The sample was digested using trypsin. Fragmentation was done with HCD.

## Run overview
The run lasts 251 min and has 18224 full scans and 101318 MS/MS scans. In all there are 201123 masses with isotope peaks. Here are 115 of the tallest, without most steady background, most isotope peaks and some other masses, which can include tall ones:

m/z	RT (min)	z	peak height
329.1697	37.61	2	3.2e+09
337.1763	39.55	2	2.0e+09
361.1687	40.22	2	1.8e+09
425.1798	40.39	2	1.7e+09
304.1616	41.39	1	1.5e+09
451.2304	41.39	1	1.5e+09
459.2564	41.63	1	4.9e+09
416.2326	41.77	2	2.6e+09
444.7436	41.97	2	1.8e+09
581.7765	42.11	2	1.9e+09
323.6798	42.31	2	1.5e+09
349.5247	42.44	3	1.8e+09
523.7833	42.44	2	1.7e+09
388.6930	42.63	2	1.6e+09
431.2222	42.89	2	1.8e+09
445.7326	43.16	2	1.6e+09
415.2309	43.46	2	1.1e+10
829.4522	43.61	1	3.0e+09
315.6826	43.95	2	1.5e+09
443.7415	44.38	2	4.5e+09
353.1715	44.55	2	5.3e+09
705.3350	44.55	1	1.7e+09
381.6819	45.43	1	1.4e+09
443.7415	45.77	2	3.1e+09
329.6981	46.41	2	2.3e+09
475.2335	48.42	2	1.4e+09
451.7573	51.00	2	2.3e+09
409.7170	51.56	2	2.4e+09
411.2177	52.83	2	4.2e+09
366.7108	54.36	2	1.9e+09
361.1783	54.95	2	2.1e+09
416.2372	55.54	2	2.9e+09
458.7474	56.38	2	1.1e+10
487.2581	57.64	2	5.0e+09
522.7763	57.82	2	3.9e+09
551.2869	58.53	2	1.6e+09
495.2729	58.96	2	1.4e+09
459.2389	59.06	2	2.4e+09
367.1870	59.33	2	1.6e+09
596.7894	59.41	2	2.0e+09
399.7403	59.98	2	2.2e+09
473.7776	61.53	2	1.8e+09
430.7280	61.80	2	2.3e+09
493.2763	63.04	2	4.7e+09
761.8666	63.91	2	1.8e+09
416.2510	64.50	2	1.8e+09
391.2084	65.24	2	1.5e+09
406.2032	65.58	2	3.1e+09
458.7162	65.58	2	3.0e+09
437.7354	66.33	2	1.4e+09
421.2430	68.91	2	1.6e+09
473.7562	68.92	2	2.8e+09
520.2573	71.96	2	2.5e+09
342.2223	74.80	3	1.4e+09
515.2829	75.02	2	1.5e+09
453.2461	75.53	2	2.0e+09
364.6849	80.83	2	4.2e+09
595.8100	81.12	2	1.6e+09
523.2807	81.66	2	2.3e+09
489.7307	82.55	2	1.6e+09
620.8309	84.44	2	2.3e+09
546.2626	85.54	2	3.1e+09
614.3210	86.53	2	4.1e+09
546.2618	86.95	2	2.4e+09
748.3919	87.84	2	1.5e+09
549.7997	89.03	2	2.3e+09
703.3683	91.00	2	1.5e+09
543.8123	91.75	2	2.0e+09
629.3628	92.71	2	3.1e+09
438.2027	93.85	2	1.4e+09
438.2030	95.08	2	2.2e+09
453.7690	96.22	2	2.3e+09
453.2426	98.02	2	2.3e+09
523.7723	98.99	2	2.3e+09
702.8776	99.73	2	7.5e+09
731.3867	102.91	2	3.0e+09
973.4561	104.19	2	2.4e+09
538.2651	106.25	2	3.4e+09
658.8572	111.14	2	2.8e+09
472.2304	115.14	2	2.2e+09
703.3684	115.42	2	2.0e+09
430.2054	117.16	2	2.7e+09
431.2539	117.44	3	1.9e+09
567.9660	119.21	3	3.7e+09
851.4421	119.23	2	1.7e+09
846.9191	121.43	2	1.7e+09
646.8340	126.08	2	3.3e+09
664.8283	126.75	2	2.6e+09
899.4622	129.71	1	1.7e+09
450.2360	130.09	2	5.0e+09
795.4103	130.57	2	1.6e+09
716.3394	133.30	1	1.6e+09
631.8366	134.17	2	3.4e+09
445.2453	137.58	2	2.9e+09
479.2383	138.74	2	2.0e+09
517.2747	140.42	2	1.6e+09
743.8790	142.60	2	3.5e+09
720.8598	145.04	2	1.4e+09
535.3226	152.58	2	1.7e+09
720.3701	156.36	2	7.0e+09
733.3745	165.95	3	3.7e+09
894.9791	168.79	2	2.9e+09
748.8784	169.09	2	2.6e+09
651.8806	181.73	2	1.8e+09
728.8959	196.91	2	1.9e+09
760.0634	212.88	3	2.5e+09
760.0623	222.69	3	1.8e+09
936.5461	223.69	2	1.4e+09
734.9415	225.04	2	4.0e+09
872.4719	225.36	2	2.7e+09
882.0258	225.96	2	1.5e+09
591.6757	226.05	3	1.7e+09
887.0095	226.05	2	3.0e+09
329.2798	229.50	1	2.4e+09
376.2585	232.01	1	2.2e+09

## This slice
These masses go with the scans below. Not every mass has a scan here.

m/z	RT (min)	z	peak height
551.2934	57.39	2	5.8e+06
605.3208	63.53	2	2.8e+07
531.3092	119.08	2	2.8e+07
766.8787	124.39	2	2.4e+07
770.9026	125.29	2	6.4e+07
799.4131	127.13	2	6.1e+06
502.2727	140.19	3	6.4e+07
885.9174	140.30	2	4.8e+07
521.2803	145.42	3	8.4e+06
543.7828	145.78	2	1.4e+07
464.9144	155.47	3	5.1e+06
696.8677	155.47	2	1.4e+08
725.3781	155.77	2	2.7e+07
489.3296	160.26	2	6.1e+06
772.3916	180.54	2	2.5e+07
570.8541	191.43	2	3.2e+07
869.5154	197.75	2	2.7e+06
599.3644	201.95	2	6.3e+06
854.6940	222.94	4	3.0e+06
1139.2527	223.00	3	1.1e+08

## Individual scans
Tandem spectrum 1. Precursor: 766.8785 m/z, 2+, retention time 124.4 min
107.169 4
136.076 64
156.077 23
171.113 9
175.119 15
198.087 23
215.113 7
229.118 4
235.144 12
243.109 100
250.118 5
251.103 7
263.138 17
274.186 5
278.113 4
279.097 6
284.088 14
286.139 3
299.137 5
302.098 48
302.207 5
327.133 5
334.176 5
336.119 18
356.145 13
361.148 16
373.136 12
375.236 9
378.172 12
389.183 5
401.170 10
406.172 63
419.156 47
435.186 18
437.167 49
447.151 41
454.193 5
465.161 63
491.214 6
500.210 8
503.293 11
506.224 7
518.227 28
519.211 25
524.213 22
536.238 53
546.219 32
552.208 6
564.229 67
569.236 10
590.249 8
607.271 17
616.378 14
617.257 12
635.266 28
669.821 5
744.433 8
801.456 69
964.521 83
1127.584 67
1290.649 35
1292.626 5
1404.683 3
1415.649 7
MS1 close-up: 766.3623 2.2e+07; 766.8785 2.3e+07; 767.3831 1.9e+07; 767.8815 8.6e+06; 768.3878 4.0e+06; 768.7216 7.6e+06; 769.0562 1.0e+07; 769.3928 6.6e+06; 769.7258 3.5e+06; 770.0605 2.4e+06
Assignments:
  175.119 y1 +R
  274.186 y2 +V
  375.236 y3 +T
  503.293 y4 +Q
  616.378 y5 +L
  744.433 y6 +Q
  801.456 y7 +G
  964.521 y8 +Y
  1127.584 y9 +Y
  1290.649 y10 +Y
  1404.683 y11 +N
  243.109 b2 +[Carbamidomethyl]-AN
  406.172 b3 +Y
  569.236 b4 +Y
  552.208 b4-NH3
  215.113 a2
  250.118 int NY-CO
  278.113 int NY
  299.137 int YY-CO
  327.133 int YY
  136.076 imm(Y)
Ranking: {"[Carbamidomethyl]-ANYYYGQLQTVR": "highly likely"}

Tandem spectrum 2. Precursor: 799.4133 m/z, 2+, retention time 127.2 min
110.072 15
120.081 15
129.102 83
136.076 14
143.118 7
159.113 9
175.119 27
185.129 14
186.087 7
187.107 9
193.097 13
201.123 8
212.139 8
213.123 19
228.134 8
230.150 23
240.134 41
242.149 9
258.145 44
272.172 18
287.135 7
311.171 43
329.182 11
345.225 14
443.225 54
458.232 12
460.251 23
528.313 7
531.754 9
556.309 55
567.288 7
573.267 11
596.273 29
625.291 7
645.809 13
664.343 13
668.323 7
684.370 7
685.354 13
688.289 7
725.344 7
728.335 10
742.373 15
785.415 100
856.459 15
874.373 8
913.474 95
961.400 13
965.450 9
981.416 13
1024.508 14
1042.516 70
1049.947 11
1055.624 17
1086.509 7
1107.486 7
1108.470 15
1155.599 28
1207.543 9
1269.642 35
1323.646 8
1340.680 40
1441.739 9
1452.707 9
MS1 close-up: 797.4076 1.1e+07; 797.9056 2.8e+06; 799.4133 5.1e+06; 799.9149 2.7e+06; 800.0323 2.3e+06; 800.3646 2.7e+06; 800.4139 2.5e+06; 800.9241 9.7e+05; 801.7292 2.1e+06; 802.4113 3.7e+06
Assignments:
  175.119 y1 +R
  345.225 y3 +AV
  460.251 y4 +D
  785.415 y7 +PID
  856.459 y8 +A
  913.474 y9 +G
  1042.516 y10 +E
  1155.599 y11 +L
  1269.642 y12 +N
  1340.680 y13 +A
  1441.739 y14 +T
  258.145 b2 +[Carbamidomethyl]-VT
  329.182 b3 +A
  443.225 b4 +N
  556.309 b5 +L
  685.354 b6 +E
  742.373 b7 +G
  1024.508 y10-H2O
  1323.646 y13-NH3
  240.134 b2-H2O
  311.171 b3-H2O
  668.323 b6-NH3
  725.344 b7-NH3
  129.102 a1
  230.150 a2
  528.313 a5
  186.087 int AN
  228.134 int NL
  287.135 int TAN
Ranking: {"[Carbamidomethyl]-VTANLEGAPIDDAVR": "highly likely"}

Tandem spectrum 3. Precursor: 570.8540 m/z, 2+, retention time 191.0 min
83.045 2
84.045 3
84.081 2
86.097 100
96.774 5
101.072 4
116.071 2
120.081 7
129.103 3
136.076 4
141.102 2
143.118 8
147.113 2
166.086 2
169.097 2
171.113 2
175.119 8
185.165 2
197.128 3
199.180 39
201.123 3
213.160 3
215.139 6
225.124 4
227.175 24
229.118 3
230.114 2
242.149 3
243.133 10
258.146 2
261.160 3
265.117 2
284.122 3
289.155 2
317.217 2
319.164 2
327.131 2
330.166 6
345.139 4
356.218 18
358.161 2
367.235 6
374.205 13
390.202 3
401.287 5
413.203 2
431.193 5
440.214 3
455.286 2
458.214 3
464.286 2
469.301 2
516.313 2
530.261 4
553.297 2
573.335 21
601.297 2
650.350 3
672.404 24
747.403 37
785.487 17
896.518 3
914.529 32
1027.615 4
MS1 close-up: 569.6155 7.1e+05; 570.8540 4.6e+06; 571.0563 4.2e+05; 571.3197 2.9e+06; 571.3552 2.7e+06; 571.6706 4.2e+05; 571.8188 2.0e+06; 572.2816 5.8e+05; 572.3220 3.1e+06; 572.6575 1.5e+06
Assignments:
  175.119 y1 +R
  401.287 y3 +IL
  516.313 y4 +D
  573.335 y5 +G
  672.404 y6 +V
  785.487 y7 +I
  914.529 y8 +E
  1027.615 y9 +L
  227.175 b2 +IL
  356.218 b3 +E
  469.301 b4 +I
  896.518 y8-H2O
  199.180 a2
  185.165 int IV-CO
  201.123 int DI-CO
  213.160 int IV
  215.139 int LE-CO
  225.124 int LE-H2O
  229.118 int DI
  243.133 int LE
  455.286 int LEIV
  84.045 imm(E-H2O)
  86.097 imm(L/I)
Ranking: {"ILEIVGDILR": "almost certain"}

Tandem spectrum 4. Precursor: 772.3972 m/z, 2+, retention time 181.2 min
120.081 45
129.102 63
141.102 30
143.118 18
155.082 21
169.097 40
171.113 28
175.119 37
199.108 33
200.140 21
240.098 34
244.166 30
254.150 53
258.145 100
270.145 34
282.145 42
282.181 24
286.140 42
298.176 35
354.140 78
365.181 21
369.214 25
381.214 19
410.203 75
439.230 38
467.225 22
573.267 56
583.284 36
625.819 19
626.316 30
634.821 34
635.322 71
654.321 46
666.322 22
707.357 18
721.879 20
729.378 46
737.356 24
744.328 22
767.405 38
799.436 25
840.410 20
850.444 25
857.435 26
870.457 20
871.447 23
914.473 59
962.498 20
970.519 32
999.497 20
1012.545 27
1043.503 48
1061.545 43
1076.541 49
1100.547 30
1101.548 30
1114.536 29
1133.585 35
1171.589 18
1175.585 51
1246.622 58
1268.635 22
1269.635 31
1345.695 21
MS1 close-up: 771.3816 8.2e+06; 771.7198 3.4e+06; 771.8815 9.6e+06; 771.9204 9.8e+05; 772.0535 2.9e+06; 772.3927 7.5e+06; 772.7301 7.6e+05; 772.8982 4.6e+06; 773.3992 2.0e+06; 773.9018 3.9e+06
Assignments:
  175.119 y1 +R
  439.230 y3 +YT
  583.284 y5 +GS
  654.321 y6 +A
  767.405 y7 +L
  914.473 y8 +F
  1061.545 y9 +F
  1175.585 y10 +N
  1246.622 y11 +A
  1345.695 y12 +V
  721.879 y13^2 +P
  199.108 b2 +TP
  298.176 b3 +V
  369.214 b4 +A
  1268.635 b12
  171.113 a2
  120.081 imm(F)
  1269.635 b12 iso1
Ranking: {"TPVANFFLAGSYTR": "almost certain"}

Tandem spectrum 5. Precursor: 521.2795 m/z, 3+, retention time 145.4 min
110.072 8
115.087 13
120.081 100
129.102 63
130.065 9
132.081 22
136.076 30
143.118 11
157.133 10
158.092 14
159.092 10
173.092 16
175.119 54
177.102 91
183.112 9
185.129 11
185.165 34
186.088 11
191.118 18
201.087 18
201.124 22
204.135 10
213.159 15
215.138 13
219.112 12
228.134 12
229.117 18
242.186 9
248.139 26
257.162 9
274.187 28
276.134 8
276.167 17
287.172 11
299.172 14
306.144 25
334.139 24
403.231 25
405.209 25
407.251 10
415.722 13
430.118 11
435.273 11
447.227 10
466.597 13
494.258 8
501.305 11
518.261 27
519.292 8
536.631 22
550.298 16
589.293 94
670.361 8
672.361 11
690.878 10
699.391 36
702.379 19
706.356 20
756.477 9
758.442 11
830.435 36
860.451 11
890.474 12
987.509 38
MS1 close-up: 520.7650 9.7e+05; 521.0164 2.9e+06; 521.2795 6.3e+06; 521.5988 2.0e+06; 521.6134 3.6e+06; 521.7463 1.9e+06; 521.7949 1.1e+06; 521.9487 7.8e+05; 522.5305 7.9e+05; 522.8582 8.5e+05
Assignments:
  175.119 y1 +R
  274.187 y2 +V
  403.231 y3 +E
  518.261 y4 +D
  589.293 y5 +A
  702.379 y6 +I
  987.509 y9 +PST
  494.258 y9^2
  334.139 b2 +[Carbamidomethyl]-FE
  447.227 b3 +L
  860.451 b7
  158.092 y1-NH3
  257.162 y2-NH3
  670.361 y12-H2O^2
  177.102 a1
  306.144 a2
  157.133 int IA-CO
  185.129 int IA
  201.124 int EV-CO
  215.138 int TI
  229.117 int EV
  242.186 int LK
  120.081 imm(F)
Ranking: {"[Carbamidomethyl]-FELKPSTIADEVR": "more likely than not"}

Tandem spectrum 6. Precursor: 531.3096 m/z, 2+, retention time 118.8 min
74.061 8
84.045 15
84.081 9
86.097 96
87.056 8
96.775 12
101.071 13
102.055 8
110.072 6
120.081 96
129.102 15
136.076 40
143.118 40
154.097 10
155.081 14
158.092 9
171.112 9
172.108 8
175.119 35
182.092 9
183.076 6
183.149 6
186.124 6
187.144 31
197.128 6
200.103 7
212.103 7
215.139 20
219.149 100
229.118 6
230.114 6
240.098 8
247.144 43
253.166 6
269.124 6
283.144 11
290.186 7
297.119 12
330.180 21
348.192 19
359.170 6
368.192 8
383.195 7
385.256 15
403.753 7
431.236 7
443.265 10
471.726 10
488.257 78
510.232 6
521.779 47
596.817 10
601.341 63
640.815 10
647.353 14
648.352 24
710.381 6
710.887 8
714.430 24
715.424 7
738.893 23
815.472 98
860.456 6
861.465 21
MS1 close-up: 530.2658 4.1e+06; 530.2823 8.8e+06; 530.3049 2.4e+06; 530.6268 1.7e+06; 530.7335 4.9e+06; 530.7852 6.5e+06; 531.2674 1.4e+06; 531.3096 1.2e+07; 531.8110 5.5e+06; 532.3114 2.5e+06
Assignments:
  175.119 y1 +R
  431.236 y4 +QGA
  488.257 y5 +G
  601.341 y6 +L
  714.430 y7 +L
  815.472 y8 +T
  247.144 b2 +FV
  348.192 b3 +T
  158.092 y1-NH3
  330.180 b3-H2O
  443.265 b4-H2O
  219.149 a2
  143.118 int LG-CO
  171.112 int LG
  187.144 int TL-CO
  197.128 int TL-H2O
  215.139 int TL
  74.061 imm(T)
  84.045 imm(Q-NH3)
  86.097 imm(L/I)
  101.071 imm(Q)
  120.081 imm(F)
Ranking: {"FVTLLGQGAR": "almost certain"}

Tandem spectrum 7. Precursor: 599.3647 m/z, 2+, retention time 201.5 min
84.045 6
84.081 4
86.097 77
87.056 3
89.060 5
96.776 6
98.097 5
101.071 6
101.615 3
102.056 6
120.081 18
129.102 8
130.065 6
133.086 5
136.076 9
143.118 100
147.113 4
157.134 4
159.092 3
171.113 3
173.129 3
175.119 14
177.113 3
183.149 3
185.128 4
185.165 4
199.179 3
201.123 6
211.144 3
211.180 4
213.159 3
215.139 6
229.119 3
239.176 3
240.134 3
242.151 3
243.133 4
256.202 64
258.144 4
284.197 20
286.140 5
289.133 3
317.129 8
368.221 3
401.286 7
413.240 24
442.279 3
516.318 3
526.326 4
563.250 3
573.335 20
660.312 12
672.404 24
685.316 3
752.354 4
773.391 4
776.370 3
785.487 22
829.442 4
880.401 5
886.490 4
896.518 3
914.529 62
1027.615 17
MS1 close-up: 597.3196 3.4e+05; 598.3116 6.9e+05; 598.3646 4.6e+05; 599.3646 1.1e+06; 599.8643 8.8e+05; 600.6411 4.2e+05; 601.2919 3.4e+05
Compared with scan 3, this peptide measures about 57.02 Da heavier. Shared peaks include that scan's y1, y3, y4, y5, y6, y7, y8 and y9. Shifted by that mass: scan 3's b2 to 284.197, b3 to 413.240, b4 to 526.326.
Assignments:
  175.119 y1 +R
  401.286 y3 +IL
  516.318 y4 +D
  573.335 y5 +G
  672.404 y6 +V
  785.487 y7 +I
  914.529 y8 +E
  1027.615 y9 +L
  171.113 b1 +[Carbamidomethyl]-I
  284.197 b2 +L
  413.240 b3 +E
  526.326 b4 +I
  896.518 y8-H2O
  143.118 a1
  256.202 a2
  185.165 int IV-CO
  201.123 int DI-CO
  213.159 int IV
  215.139 int LE-CO
  229.119 int DI
  243.133 int LE
  286.140 int GDI
  84.045 imm(E-H2O)
  86.097 imm(L/I)
  102.056 imm(E)
Ranking: {"[Carbamidomethyl]-ILEIVGDILR": "highly likely"}

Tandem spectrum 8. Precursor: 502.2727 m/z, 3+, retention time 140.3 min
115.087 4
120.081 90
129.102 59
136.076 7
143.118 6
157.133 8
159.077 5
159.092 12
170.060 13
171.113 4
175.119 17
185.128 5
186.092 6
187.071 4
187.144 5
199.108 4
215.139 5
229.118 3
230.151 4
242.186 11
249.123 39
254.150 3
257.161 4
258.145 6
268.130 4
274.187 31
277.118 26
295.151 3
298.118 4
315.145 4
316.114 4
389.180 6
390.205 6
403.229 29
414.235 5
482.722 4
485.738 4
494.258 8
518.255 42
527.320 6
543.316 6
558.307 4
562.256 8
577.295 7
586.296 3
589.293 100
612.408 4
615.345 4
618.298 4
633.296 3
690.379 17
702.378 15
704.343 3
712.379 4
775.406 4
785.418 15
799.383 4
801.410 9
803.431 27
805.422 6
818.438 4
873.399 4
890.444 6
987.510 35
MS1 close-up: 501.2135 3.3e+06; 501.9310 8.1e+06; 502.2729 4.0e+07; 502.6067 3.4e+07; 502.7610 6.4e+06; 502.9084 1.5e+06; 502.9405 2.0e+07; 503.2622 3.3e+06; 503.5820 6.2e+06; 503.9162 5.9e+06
Assignments:
  175.119 y1 +R
  274.187 y2 +V
  403.229 y3 +E
  518.255 y4 +D
  589.293 y5 +A
  295.151 y5^2
  987.510 y9
  494.258 y9^2
  558.307 y10^2 +K
  277.118 b2 +FE
  390.205 b3 +L
  615.345 b5 +KP
  702.378 b6 +S
  803.431 b7 +T
  257.161 y2-NH3
  785.418 b7-H2O
  249.123 a2
  157.133 int IA-CO
  159.077 int AD-CO
  185.128 int IA
  187.071 int AD
  187.144 int TI-CO
  215.139 int TI
  229.118 int EV
  242.186 int LK
  316.114 int ADE
  414.235 int KPST
  120.081 imm(F)
Ranking: {"FELKPSTIADEVR": "almost certain"}

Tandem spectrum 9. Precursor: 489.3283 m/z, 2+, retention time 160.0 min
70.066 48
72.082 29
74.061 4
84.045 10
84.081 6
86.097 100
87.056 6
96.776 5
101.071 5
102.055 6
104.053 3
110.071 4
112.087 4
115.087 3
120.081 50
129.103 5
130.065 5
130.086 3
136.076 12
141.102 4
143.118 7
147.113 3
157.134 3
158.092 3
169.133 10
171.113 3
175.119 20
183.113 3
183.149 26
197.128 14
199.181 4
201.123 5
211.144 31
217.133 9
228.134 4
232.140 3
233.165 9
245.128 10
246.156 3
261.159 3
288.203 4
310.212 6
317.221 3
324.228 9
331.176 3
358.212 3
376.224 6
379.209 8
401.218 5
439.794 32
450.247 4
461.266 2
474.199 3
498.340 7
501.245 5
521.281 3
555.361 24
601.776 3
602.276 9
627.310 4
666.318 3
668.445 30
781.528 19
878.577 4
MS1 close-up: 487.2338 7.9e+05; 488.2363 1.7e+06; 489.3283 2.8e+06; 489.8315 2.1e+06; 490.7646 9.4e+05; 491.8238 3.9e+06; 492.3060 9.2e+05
Assignments:
  175.119 y1 +R
  288.203 y2 +I
  498.340 y4 +PI
  555.361 y5 +G
  668.445 y6 +L
  781.528 y7 +L
  878.577 y8 +P
  439.794 y8^2
  197.128 b2 +VP
  310.212 b3 +L
  158.092 y1-NH3
  169.133 a2
  143.118 int LG-CO
  171.113 int LG
  183.149 int PL-CO
  211.144 int PL
  324.228 int PLL
  70.066 imm(P)
  72.082 imm(V)
  86.097 imm(L/I)
  112.087 imm(R-NH3)
Ranking: {"VPLLGPIIR": "almost certain"}

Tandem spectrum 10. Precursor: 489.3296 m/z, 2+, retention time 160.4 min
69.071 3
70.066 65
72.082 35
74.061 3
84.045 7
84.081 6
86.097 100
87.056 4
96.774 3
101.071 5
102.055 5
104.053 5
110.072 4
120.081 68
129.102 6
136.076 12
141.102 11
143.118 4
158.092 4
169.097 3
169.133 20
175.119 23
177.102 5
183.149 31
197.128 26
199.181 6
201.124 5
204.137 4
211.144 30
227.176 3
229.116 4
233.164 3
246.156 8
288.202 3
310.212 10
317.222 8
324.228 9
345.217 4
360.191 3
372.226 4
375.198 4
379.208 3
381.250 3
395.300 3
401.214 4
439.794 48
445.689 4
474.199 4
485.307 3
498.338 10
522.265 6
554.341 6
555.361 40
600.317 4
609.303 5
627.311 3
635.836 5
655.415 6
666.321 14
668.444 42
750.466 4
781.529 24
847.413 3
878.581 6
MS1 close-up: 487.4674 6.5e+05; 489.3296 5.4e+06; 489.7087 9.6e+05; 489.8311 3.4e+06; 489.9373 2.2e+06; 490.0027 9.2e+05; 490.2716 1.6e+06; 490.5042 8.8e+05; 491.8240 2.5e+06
The same precursor as scan 9 and at about the same time. Shared peaks include scan 9's y1, y2, y4, y5, y6, y7, y8 and y8^2.
Assignments:
  175.119 y1 +R
  288.202 y2 +I
  498.338 y4 +PI
  555.361 y5 +G
  668.444 y6 +L
  781.529 y7 +L
  878.581 y8 +P
  439.794 y8^2
  197.128 b2 +VP
  310.212 b3 +L
  158.092 y1-NH3
  169.133 a2
  183.149 int PL-CO
  199.181 int LL-CO
  211.144 int PL
  227.176 int LL
  324.228 int PLL
  381.250 int PLLG
  70.066 imm(P)
  72.082 imm(V)
  86.097 imm(L/I)
Ranking: {"VPLLGPIIR": "almost certain"}

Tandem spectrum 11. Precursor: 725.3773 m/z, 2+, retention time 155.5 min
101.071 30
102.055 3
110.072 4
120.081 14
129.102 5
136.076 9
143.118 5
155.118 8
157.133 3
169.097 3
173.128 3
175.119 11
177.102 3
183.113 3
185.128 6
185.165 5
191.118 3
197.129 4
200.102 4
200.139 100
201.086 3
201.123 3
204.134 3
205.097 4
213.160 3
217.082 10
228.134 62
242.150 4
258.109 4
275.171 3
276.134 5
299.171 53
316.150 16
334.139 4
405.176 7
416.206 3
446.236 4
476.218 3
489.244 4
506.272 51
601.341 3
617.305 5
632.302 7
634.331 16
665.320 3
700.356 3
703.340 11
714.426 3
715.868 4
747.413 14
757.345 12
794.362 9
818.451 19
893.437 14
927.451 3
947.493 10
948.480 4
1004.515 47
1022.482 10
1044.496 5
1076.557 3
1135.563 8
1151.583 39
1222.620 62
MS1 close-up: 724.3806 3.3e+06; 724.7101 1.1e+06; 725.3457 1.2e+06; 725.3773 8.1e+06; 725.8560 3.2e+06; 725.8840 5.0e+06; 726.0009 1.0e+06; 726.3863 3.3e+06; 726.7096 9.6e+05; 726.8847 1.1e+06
Assignments:
  175.119 y1 +R
  506.272 y4 +PSF
  634.331 y5 +Q
  747.413 y6 +L
  818.451 y7 +A
  947.493 y8 +E
  1004.515 y9 +G
  1151.583 y10 +F
  1222.620 y11 +A
  228.134 b2 +[Carbamidomethyl]-AV
  299.171 b3 +A
  446.236 b4 +F
  632.302 b6 +GE
  703.340 b7 +A
  489.244 y4-NH3
  617.305 y5-NH3
  927.451 b9-NH3
  101.071 a1
  200.139 a2
  157.133 int AL-CO
  177.102 int FG-CO
  185.128 int AL
  201.086 int EA
  205.097 int FG
  242.150 int LQ
  258.109 int GEA
  276.134 int AFG
  334.139 int FGE
  405.176 int AFGE
  102.055 imm(E)
  120.081 imm(F)
Ranking: {"[Carbamidomethyl]-AVAFGEALQPSFR": "more likely than not"}

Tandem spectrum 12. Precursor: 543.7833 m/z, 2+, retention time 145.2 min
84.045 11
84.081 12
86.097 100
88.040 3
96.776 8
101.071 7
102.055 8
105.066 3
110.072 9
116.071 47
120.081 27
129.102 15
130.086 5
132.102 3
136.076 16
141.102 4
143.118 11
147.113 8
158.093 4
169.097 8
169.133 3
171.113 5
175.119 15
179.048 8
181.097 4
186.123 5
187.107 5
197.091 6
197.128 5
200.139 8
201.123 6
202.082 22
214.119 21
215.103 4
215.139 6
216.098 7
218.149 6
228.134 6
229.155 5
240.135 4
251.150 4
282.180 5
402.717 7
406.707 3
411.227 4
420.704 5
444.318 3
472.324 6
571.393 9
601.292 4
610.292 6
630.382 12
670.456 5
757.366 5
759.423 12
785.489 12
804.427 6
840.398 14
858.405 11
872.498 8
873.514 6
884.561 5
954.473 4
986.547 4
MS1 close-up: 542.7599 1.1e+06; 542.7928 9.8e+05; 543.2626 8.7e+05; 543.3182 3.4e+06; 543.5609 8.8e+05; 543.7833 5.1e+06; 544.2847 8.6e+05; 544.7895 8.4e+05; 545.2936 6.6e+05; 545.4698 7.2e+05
Assignments:
  116.071 y1 +P
  229.155 y2 +L
  251.150 b2 +HL
  610.292 b6
  757.366 b7 +F
  858.405 b8 +T
  840.398 b8-H2O
  420.704 b8-H2O^2
  954.473 b9-NH3
  86.097 imm(L/I)
  110.072 imm(H)
  120.081 imm(F)
Ranking: {"HLNTSGFTLP": "more likely than not"}

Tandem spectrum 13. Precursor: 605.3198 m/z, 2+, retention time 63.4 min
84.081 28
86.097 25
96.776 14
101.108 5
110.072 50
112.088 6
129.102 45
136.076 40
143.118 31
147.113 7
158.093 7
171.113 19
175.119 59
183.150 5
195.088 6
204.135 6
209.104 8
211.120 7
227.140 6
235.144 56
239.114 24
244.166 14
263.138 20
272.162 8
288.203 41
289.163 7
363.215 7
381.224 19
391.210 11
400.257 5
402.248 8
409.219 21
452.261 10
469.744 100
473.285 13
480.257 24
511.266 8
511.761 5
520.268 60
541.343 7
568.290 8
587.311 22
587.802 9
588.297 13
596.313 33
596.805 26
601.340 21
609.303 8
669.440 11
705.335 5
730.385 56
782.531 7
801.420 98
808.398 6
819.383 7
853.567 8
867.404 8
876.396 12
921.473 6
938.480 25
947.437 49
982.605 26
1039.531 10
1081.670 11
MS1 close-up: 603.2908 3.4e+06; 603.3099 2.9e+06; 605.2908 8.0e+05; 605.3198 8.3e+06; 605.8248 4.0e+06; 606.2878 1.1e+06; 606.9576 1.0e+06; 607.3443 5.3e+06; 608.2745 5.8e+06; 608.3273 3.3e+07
Assignments:
  175.119 y1 +R
  289.163 y2 +N
  402.248 y3 +L
  473.285 y4 +A
  601.340 y5 +Q
  730.385 y6 +E
  801.420 y7 +A
  938.480 y8 +H
  469.744 y8^2
  1039.531 y9 +T
  520.268 y9^2
  171.113 b2 +GL
  272.162 b3 +T
  409.219 b4 +H
  480.257 b5 +A
  609.303 b6 +E
  808.398 b8 +QA
  921.473 b9 +L
  158.093 y1-NH3
  511.266 y9-H2O^2
  511.761 y9-NH3^2
  568.290 y10-NH3^2
  391.210 b4-H2O
  143.118 a2
  244.166 a3
  381.224 a4
  452.261 a5
  596.313 parent-H2O^2
  596.805 parent-NH3^2
  209.104 int HA
  211.120 int TH-CO
  239.114 int TH
  86.097 imm(L/I)
  110.072 imm(H)
  112.088 imm(R-NH3)
Ranking: {"GLTHAEQALNR": "almost certain"}

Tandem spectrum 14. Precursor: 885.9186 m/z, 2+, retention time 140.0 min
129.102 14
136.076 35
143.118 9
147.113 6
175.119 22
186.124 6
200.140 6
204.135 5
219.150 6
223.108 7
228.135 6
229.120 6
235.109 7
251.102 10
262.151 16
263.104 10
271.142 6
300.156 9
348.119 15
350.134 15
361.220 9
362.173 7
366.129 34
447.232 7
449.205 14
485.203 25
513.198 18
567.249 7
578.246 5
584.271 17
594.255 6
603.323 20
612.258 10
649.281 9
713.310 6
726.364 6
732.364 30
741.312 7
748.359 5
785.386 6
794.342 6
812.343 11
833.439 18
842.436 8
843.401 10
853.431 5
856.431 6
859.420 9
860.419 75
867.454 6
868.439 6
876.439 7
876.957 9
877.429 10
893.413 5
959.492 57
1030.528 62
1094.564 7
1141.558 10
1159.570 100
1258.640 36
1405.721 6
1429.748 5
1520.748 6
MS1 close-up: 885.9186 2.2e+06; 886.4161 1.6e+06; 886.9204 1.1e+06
Assignments:
  175.119 y1 +R
  262.151 y2 +S
  361.220 y3 +V
  732.364 y6 +ANE[Carbamidomethyl]
  860.419 y7 +Q
  959.492 y8 +V
  1030.528 y9 +A
  1159.570 y10 +E
  1258.640 y11 +V
  1405.721 y12 +F
  1520.748 y13 +D
  251.102 b2 +YS
  366.129 b3 +D
  513.198 b4 +F
  741.312 b6 +VE
  812.343 b7 +A
  843.401 y7-NH3
  1141.558 y10-H2O
  348.119 b3-H2O
  594.255 b5-H2O
  794.342 b7-H2O
  893.413 b8-H2O
  223.108 a2
  485.203 a4
  713.310 a6
  200.140 int VQ-CO
  228.135 int VQ
  229.120 int VE
  235.109 int DF-CO
  263.104 int DF
  300.156 int VEA
  350.134 int SDF
  362.173 int DFV
  449.205 int SDFV
  136.076 imm(Y)
Ranking: {"YSDFVEAVQANE[Carbamidomethyl]VSR": "more likely than not"}

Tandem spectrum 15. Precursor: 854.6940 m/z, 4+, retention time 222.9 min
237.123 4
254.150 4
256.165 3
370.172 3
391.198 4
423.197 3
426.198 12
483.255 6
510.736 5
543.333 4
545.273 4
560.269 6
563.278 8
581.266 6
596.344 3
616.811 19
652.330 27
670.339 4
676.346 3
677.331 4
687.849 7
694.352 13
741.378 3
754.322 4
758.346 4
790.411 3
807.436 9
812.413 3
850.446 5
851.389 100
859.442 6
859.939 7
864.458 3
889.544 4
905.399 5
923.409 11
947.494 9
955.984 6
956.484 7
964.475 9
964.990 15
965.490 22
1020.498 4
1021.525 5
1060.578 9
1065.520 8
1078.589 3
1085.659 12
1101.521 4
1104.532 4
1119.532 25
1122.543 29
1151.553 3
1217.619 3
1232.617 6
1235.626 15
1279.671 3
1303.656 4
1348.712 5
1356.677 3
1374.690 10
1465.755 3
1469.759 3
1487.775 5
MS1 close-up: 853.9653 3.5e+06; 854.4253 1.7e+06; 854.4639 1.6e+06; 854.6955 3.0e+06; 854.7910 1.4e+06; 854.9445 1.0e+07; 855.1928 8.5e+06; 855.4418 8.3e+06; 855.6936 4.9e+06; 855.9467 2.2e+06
Assignments: nothing assigned
Ranking: unidentified

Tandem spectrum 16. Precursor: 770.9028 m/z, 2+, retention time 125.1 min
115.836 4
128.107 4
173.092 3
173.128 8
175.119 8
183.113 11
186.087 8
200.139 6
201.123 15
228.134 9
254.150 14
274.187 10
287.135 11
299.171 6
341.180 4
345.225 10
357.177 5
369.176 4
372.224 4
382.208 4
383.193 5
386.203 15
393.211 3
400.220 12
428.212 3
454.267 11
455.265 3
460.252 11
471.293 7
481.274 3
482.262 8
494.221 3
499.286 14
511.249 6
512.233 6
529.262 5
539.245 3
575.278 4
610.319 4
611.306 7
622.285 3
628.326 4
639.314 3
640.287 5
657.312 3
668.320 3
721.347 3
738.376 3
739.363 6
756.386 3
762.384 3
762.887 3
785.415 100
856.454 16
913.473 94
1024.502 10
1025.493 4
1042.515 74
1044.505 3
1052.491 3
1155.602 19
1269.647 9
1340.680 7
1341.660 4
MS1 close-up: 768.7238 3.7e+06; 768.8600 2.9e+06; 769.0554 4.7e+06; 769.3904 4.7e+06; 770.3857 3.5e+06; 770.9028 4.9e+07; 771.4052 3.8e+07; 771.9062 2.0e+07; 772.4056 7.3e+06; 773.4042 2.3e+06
Relative to scan 2, this peptide measures about 57.02 Da lighter. Recurring here: scan 2's y4, y7, y8, y9, y10, y11, y12 and y13. Moved by the same mass: that scan's b2 to 201.123, b4 to 386.203, b5 to 499.286, b6 to 628.326.
Assignments:
  175.119 y1 +R
  274.187 y2 +V
  345.225 y3 +A
  460.252 y4 +D
  575.278 y5 +D
  785.415 y7 +PI
  393.211 y7^2
  856.454 y8 +A
  913.473 y9 +G
  1042.515 y10 +E
  1155.602 y11 +L
  1269.647 y12 +N
  1340.680 y13 +A
  201.123 b2 +VT
  386.203 b4 +AN
  499.286 b5 +L
  628.326 b6 +E
  756.386 b8 +GA
  1024.502 y10-H2O
  1025.493 y10-NH3
  183.113 b2-H2O
  254.150 b3-H2O
  369.176 b4-NH3
  481.274 b5-H2O
  482.262 b5-NH3
  610.319 b6-H2O
  611.306 b6-NH3
  668.320 b7-NH3
  738.376 b8-H2O
  739.363 b8-NH3
  173.128 a2
  471.293 a5
  762.384 parent-NH3^2
  173.092 int TA
  186.087 int AN
  200.139 int NL-CO
  228.134 int NL
  287.135 int TAN
  299.171 int ANL
  357.177 int NLE
  400.220 int TANL
  428.212 int ANLE
  512.233 int PIDDA
  762.887 parent-NH3^2 iso1
Ranking: {"VTANLEGAPIDDAVR": "almost certain"}

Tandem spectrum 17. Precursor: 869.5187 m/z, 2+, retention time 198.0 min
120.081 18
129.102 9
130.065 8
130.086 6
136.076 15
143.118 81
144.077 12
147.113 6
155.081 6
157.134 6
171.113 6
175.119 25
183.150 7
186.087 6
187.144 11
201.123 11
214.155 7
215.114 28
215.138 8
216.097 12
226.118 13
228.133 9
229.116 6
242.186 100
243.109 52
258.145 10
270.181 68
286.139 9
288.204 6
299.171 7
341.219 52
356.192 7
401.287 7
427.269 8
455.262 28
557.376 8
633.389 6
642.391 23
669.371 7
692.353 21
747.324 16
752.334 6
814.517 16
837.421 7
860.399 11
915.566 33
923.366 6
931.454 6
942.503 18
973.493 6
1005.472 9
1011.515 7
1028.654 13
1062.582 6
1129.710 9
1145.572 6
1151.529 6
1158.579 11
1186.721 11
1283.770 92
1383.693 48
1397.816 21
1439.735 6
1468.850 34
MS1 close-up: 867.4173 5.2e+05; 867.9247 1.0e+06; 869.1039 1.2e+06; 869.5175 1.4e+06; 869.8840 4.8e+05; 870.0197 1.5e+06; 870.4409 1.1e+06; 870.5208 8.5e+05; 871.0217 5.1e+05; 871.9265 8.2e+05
Assignments:
  175.119 y1 +R
  288.204 y2 +L
  401.287 y3 +I
  557.376 y5 +GV
  814.517 y8 +GSI
  915.566 y9 +T
  1028.654 y10 +I
  1186.721 y12 +GT
  1283.770 y13 +P
  642.391 y13^2
  1397.816 y14 +N
  1468.850 y15 +A
  171.113 b1 +[Carbamidomethyl]-I
  270.181 b2 +V
  341.219 b3 +A
  455.262 b4 +N
  633.389 y13-H2O^2
  143.118 a1
  242.186 a2
  427.269 a4
  155.081 int PG
  186.087 int AN
  187.144 int TI-CO
  201.123 int SI
  215.138 int TI
  258.145 int GSI
Ranking: {"[Carbamidomethyl]-IVANPGTITGSIGVILR": "highly likely"}

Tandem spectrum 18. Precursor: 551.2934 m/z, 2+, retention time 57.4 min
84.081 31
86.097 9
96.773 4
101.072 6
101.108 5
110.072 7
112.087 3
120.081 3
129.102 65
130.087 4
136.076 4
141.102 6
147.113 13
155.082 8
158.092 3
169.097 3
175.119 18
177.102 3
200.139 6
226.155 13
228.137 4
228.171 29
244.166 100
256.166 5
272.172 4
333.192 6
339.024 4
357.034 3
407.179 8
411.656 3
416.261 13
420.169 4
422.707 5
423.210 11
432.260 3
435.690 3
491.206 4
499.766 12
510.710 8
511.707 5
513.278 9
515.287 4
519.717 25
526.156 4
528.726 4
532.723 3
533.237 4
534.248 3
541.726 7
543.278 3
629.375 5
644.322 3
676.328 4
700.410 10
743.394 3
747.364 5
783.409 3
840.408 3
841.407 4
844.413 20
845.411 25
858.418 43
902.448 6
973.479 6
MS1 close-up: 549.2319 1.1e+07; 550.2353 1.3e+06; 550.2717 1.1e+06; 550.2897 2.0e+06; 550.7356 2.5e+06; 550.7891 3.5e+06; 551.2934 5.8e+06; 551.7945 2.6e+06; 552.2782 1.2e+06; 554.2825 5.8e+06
Assignments:
  147.113 y1 +K
  244.166 y2 +P
  902.448 y8
  973.479 y9 +A
  200.139 b2 +KA
  515.287 b5 +SLD
  644.322 b6 +E
  743.394 b7 +V
  858.418 b8 +D
  129.102 y1-H2O
  130.087 y1-NH3
  226.155 y2-H2O
  840.408 b8-H2O
  101.108 a1
  84.081 imm(K-NH3)
  86.097 imm(L/I)
Ranking: {"KASLDEVDPK": "almost certain"}

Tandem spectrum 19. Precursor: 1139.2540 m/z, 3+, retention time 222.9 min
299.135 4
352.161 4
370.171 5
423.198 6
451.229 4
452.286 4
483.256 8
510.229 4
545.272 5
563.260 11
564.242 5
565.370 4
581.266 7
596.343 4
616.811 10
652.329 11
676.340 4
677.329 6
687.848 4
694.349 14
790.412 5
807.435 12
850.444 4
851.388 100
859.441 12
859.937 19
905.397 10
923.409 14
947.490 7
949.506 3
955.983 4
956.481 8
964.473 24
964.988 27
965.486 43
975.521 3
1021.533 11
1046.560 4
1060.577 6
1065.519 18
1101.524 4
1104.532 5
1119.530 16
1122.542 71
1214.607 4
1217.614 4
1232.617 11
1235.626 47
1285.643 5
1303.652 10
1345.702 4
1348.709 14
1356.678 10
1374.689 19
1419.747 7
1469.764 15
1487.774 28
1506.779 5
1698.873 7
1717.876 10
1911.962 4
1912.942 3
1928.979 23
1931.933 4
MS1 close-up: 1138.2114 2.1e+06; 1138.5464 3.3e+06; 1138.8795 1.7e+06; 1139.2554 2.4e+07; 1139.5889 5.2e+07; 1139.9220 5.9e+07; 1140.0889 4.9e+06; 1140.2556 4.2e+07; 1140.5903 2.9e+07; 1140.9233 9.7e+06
Assignments: nothing assigned
Ranking: none found

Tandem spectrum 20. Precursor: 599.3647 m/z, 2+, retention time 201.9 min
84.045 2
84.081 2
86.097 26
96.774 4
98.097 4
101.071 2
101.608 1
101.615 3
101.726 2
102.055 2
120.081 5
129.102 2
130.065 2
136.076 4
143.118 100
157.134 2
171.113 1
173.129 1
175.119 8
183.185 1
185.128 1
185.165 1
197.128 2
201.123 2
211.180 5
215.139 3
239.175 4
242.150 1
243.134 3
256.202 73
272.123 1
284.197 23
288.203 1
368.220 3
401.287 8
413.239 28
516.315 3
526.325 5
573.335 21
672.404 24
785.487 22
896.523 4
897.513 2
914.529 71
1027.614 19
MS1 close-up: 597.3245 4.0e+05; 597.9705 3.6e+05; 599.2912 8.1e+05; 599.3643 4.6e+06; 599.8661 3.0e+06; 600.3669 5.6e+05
Same precursor as scan 7 and at about the same time. The peaks in common include scan 7's y1, y3, y4, y5, y6, y7, y8 and y9.
Assignments:
  175.119 y1 +R
  288.203 y2 +L
  401.287 y3 +I
  516.315 y4 +D
  573.335 y5 +G
  672.404 y6 +V
  785.487 y7 +I
  914.529 y8 +E
  1027.614 y9 +L
  171.113 b1 +[Carbamidomethyl]-I
  284.197 b2 +L
  413.239 b3 +E
  526.325 b4 +I
  896.523 y8-H2O
  143.118 a1
  256.202 a2
  215.139 int LE-CO
  243.134 int LE
  272.123 int VGD
  84.045 imm(E-H2O)
  86.097 imm(L/I)
  102.055 imm(E)
Ranking: {"[Carbamidomethyl]-ILEIVGDILR": "highly likely"}

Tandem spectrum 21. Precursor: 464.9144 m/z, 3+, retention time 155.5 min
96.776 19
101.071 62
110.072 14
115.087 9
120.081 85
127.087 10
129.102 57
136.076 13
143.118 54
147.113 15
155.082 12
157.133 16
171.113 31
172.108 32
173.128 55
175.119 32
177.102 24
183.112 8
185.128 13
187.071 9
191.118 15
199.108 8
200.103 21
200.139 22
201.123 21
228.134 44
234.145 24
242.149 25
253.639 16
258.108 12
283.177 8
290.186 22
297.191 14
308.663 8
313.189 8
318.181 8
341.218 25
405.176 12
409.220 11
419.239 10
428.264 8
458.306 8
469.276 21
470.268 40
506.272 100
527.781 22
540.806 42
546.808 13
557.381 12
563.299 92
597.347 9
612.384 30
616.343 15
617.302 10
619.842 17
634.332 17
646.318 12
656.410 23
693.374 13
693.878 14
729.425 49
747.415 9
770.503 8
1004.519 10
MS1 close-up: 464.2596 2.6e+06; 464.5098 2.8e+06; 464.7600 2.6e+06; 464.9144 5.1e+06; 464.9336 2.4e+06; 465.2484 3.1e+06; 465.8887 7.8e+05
Assignments:
  175.119 y1 +R
  409.220 y3 +SF
  506.272 y4 +P
  253.639 y4^2
  634.332 y5 +Q
  747.415 y6 +L
  1004.519 y9 +GEA
  171.113 b2 +AV
  242.149 b3 +A
  646.318 b7
  617.302 y5-NH3
  308.663 y5-H2O^2
  143.118 a2
  258.108 int GEA
  313.189 int ALQ
  318.181 int VAF
  405.176 int AFGE
  101.071 imm(Q)
  120.081 imm(F)
Ranking: {"AVAFGEALQPSFR": "almost certain"}

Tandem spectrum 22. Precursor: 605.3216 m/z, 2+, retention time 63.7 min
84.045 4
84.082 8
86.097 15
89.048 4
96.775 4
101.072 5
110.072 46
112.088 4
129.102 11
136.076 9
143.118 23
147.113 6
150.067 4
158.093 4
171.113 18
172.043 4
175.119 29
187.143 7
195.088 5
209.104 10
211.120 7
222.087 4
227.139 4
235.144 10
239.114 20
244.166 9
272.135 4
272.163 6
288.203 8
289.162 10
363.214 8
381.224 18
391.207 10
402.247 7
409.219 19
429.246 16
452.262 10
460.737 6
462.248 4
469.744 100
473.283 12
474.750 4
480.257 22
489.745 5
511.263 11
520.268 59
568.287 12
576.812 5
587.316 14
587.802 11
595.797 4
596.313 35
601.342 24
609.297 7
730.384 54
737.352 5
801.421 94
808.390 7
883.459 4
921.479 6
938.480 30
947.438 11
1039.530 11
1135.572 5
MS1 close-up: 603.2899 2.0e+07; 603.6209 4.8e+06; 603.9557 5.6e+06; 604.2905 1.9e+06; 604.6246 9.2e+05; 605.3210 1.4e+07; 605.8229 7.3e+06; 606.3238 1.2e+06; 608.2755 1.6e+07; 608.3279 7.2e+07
Same precursor as scan 13 and at about the same time. The peaks in common include scan 13's y4, y5, y6, y7, y8, y8^2, y9 and y9^2.
Assignments:
  175.119 y1 +R
  289.162 y2 +N
  402.247 y3 +L
  473.283 y4 +A
  601.342 y5 +Q
  730.384 y6 +E
  801.421 y7 +A
  938.480 y8 +H
  469.744 y8^2
  1039.530 y9 +T
  520.268 y9^2
  576.812 y10^2 +L
  171.113 b2 +GL
  272.163 b3 +T
  409.219 b4 +H
  480.257 b5 +A
  609.297 b6 +E
  737.352 b7 +Q
  808.390 b8 +A
  921.479 b9 +L
  158.093 y1-NH3
  272.135 y2-NH3
  460.737 y8-H2O^2
  511.263 y9-H2O^2
  391.207 b4-H2O
  462.248 b5-H2O
  143.118 a2
  244.166 a3
  381.224 a4
  452.262 a5
  596.313 parent-H2O^2
  209.104 int HA
  211.120 int TH-CO
  239.114 int TH
  84.045 imm(E-H2O)
  86.097 imm(L/I)
  101.072 imm(Q)
  110.072 imm(H)
  112.088 imm(R-NH3)
Ranking: {"GLTHAEQALNR": "almost certain"}

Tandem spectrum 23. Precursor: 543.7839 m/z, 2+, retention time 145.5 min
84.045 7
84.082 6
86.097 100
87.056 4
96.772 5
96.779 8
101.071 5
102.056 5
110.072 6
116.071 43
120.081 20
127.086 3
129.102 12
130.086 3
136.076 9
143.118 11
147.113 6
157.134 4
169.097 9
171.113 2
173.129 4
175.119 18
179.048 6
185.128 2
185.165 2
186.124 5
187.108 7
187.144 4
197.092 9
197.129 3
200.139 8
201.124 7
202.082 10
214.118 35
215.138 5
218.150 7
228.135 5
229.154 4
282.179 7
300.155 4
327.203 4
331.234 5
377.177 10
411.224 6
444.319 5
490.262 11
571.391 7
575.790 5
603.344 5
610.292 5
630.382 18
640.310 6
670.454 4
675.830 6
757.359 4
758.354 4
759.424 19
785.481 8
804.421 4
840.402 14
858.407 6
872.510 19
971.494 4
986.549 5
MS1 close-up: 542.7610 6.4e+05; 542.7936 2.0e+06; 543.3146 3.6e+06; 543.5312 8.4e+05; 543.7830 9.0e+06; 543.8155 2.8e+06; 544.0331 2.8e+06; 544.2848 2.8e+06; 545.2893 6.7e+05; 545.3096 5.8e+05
Assignments:
  116.071 y1 +P
  229.154 y2 +L
  610.292 b6
  757.359 b7 +F
  858.407 b8 +T
  971.494 b9 +L
  840.402 b8-H2O
  86.097 imm(L/I)
  87.056 imm(N)
  110.072 imm(H)
  120.081 imm(F)
Ranking: {"HLNTSGFTLP": "about even"}

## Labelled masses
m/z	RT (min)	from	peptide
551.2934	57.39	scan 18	KASLDEVDPK
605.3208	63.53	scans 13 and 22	GLTHAEQALNR
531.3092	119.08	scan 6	FVTLLGQGAR
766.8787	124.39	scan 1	[Carbamidomethyl]-ANYYYGQLQTVR
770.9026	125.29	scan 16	VTANLEGAPIDDAVR
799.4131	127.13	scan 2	[Carbamidomethyl]-VTANLEGAPIDDAVR
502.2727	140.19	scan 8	FELKPSTIADEVR
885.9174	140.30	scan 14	YSDFVEAVQANE[Carbamidomethyl]VSR (uncertain)
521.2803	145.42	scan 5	[Carbamidomethyl]-FELKPSTIADEVR (uncertain)
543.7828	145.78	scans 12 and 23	HLNTSGFTLP (uncertain)
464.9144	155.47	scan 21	AVAFGEALQPSFR
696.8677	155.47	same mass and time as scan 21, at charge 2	AVAFGEALQPSFR
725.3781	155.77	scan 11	[Carbamidomethyl]-AVAFGEALQPSFR (uncertain)
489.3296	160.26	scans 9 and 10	VPLLGPIIR
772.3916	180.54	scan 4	TPVANFFLAGSYTR
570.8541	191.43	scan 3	ILEIVGDILR
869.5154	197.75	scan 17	[Carbamidomethyl]-IVANPGTITGSIGVILR
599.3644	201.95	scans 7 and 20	[Carbamidomethyl]-ILEIVGDILR
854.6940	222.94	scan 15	unassigned
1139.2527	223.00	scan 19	unassigned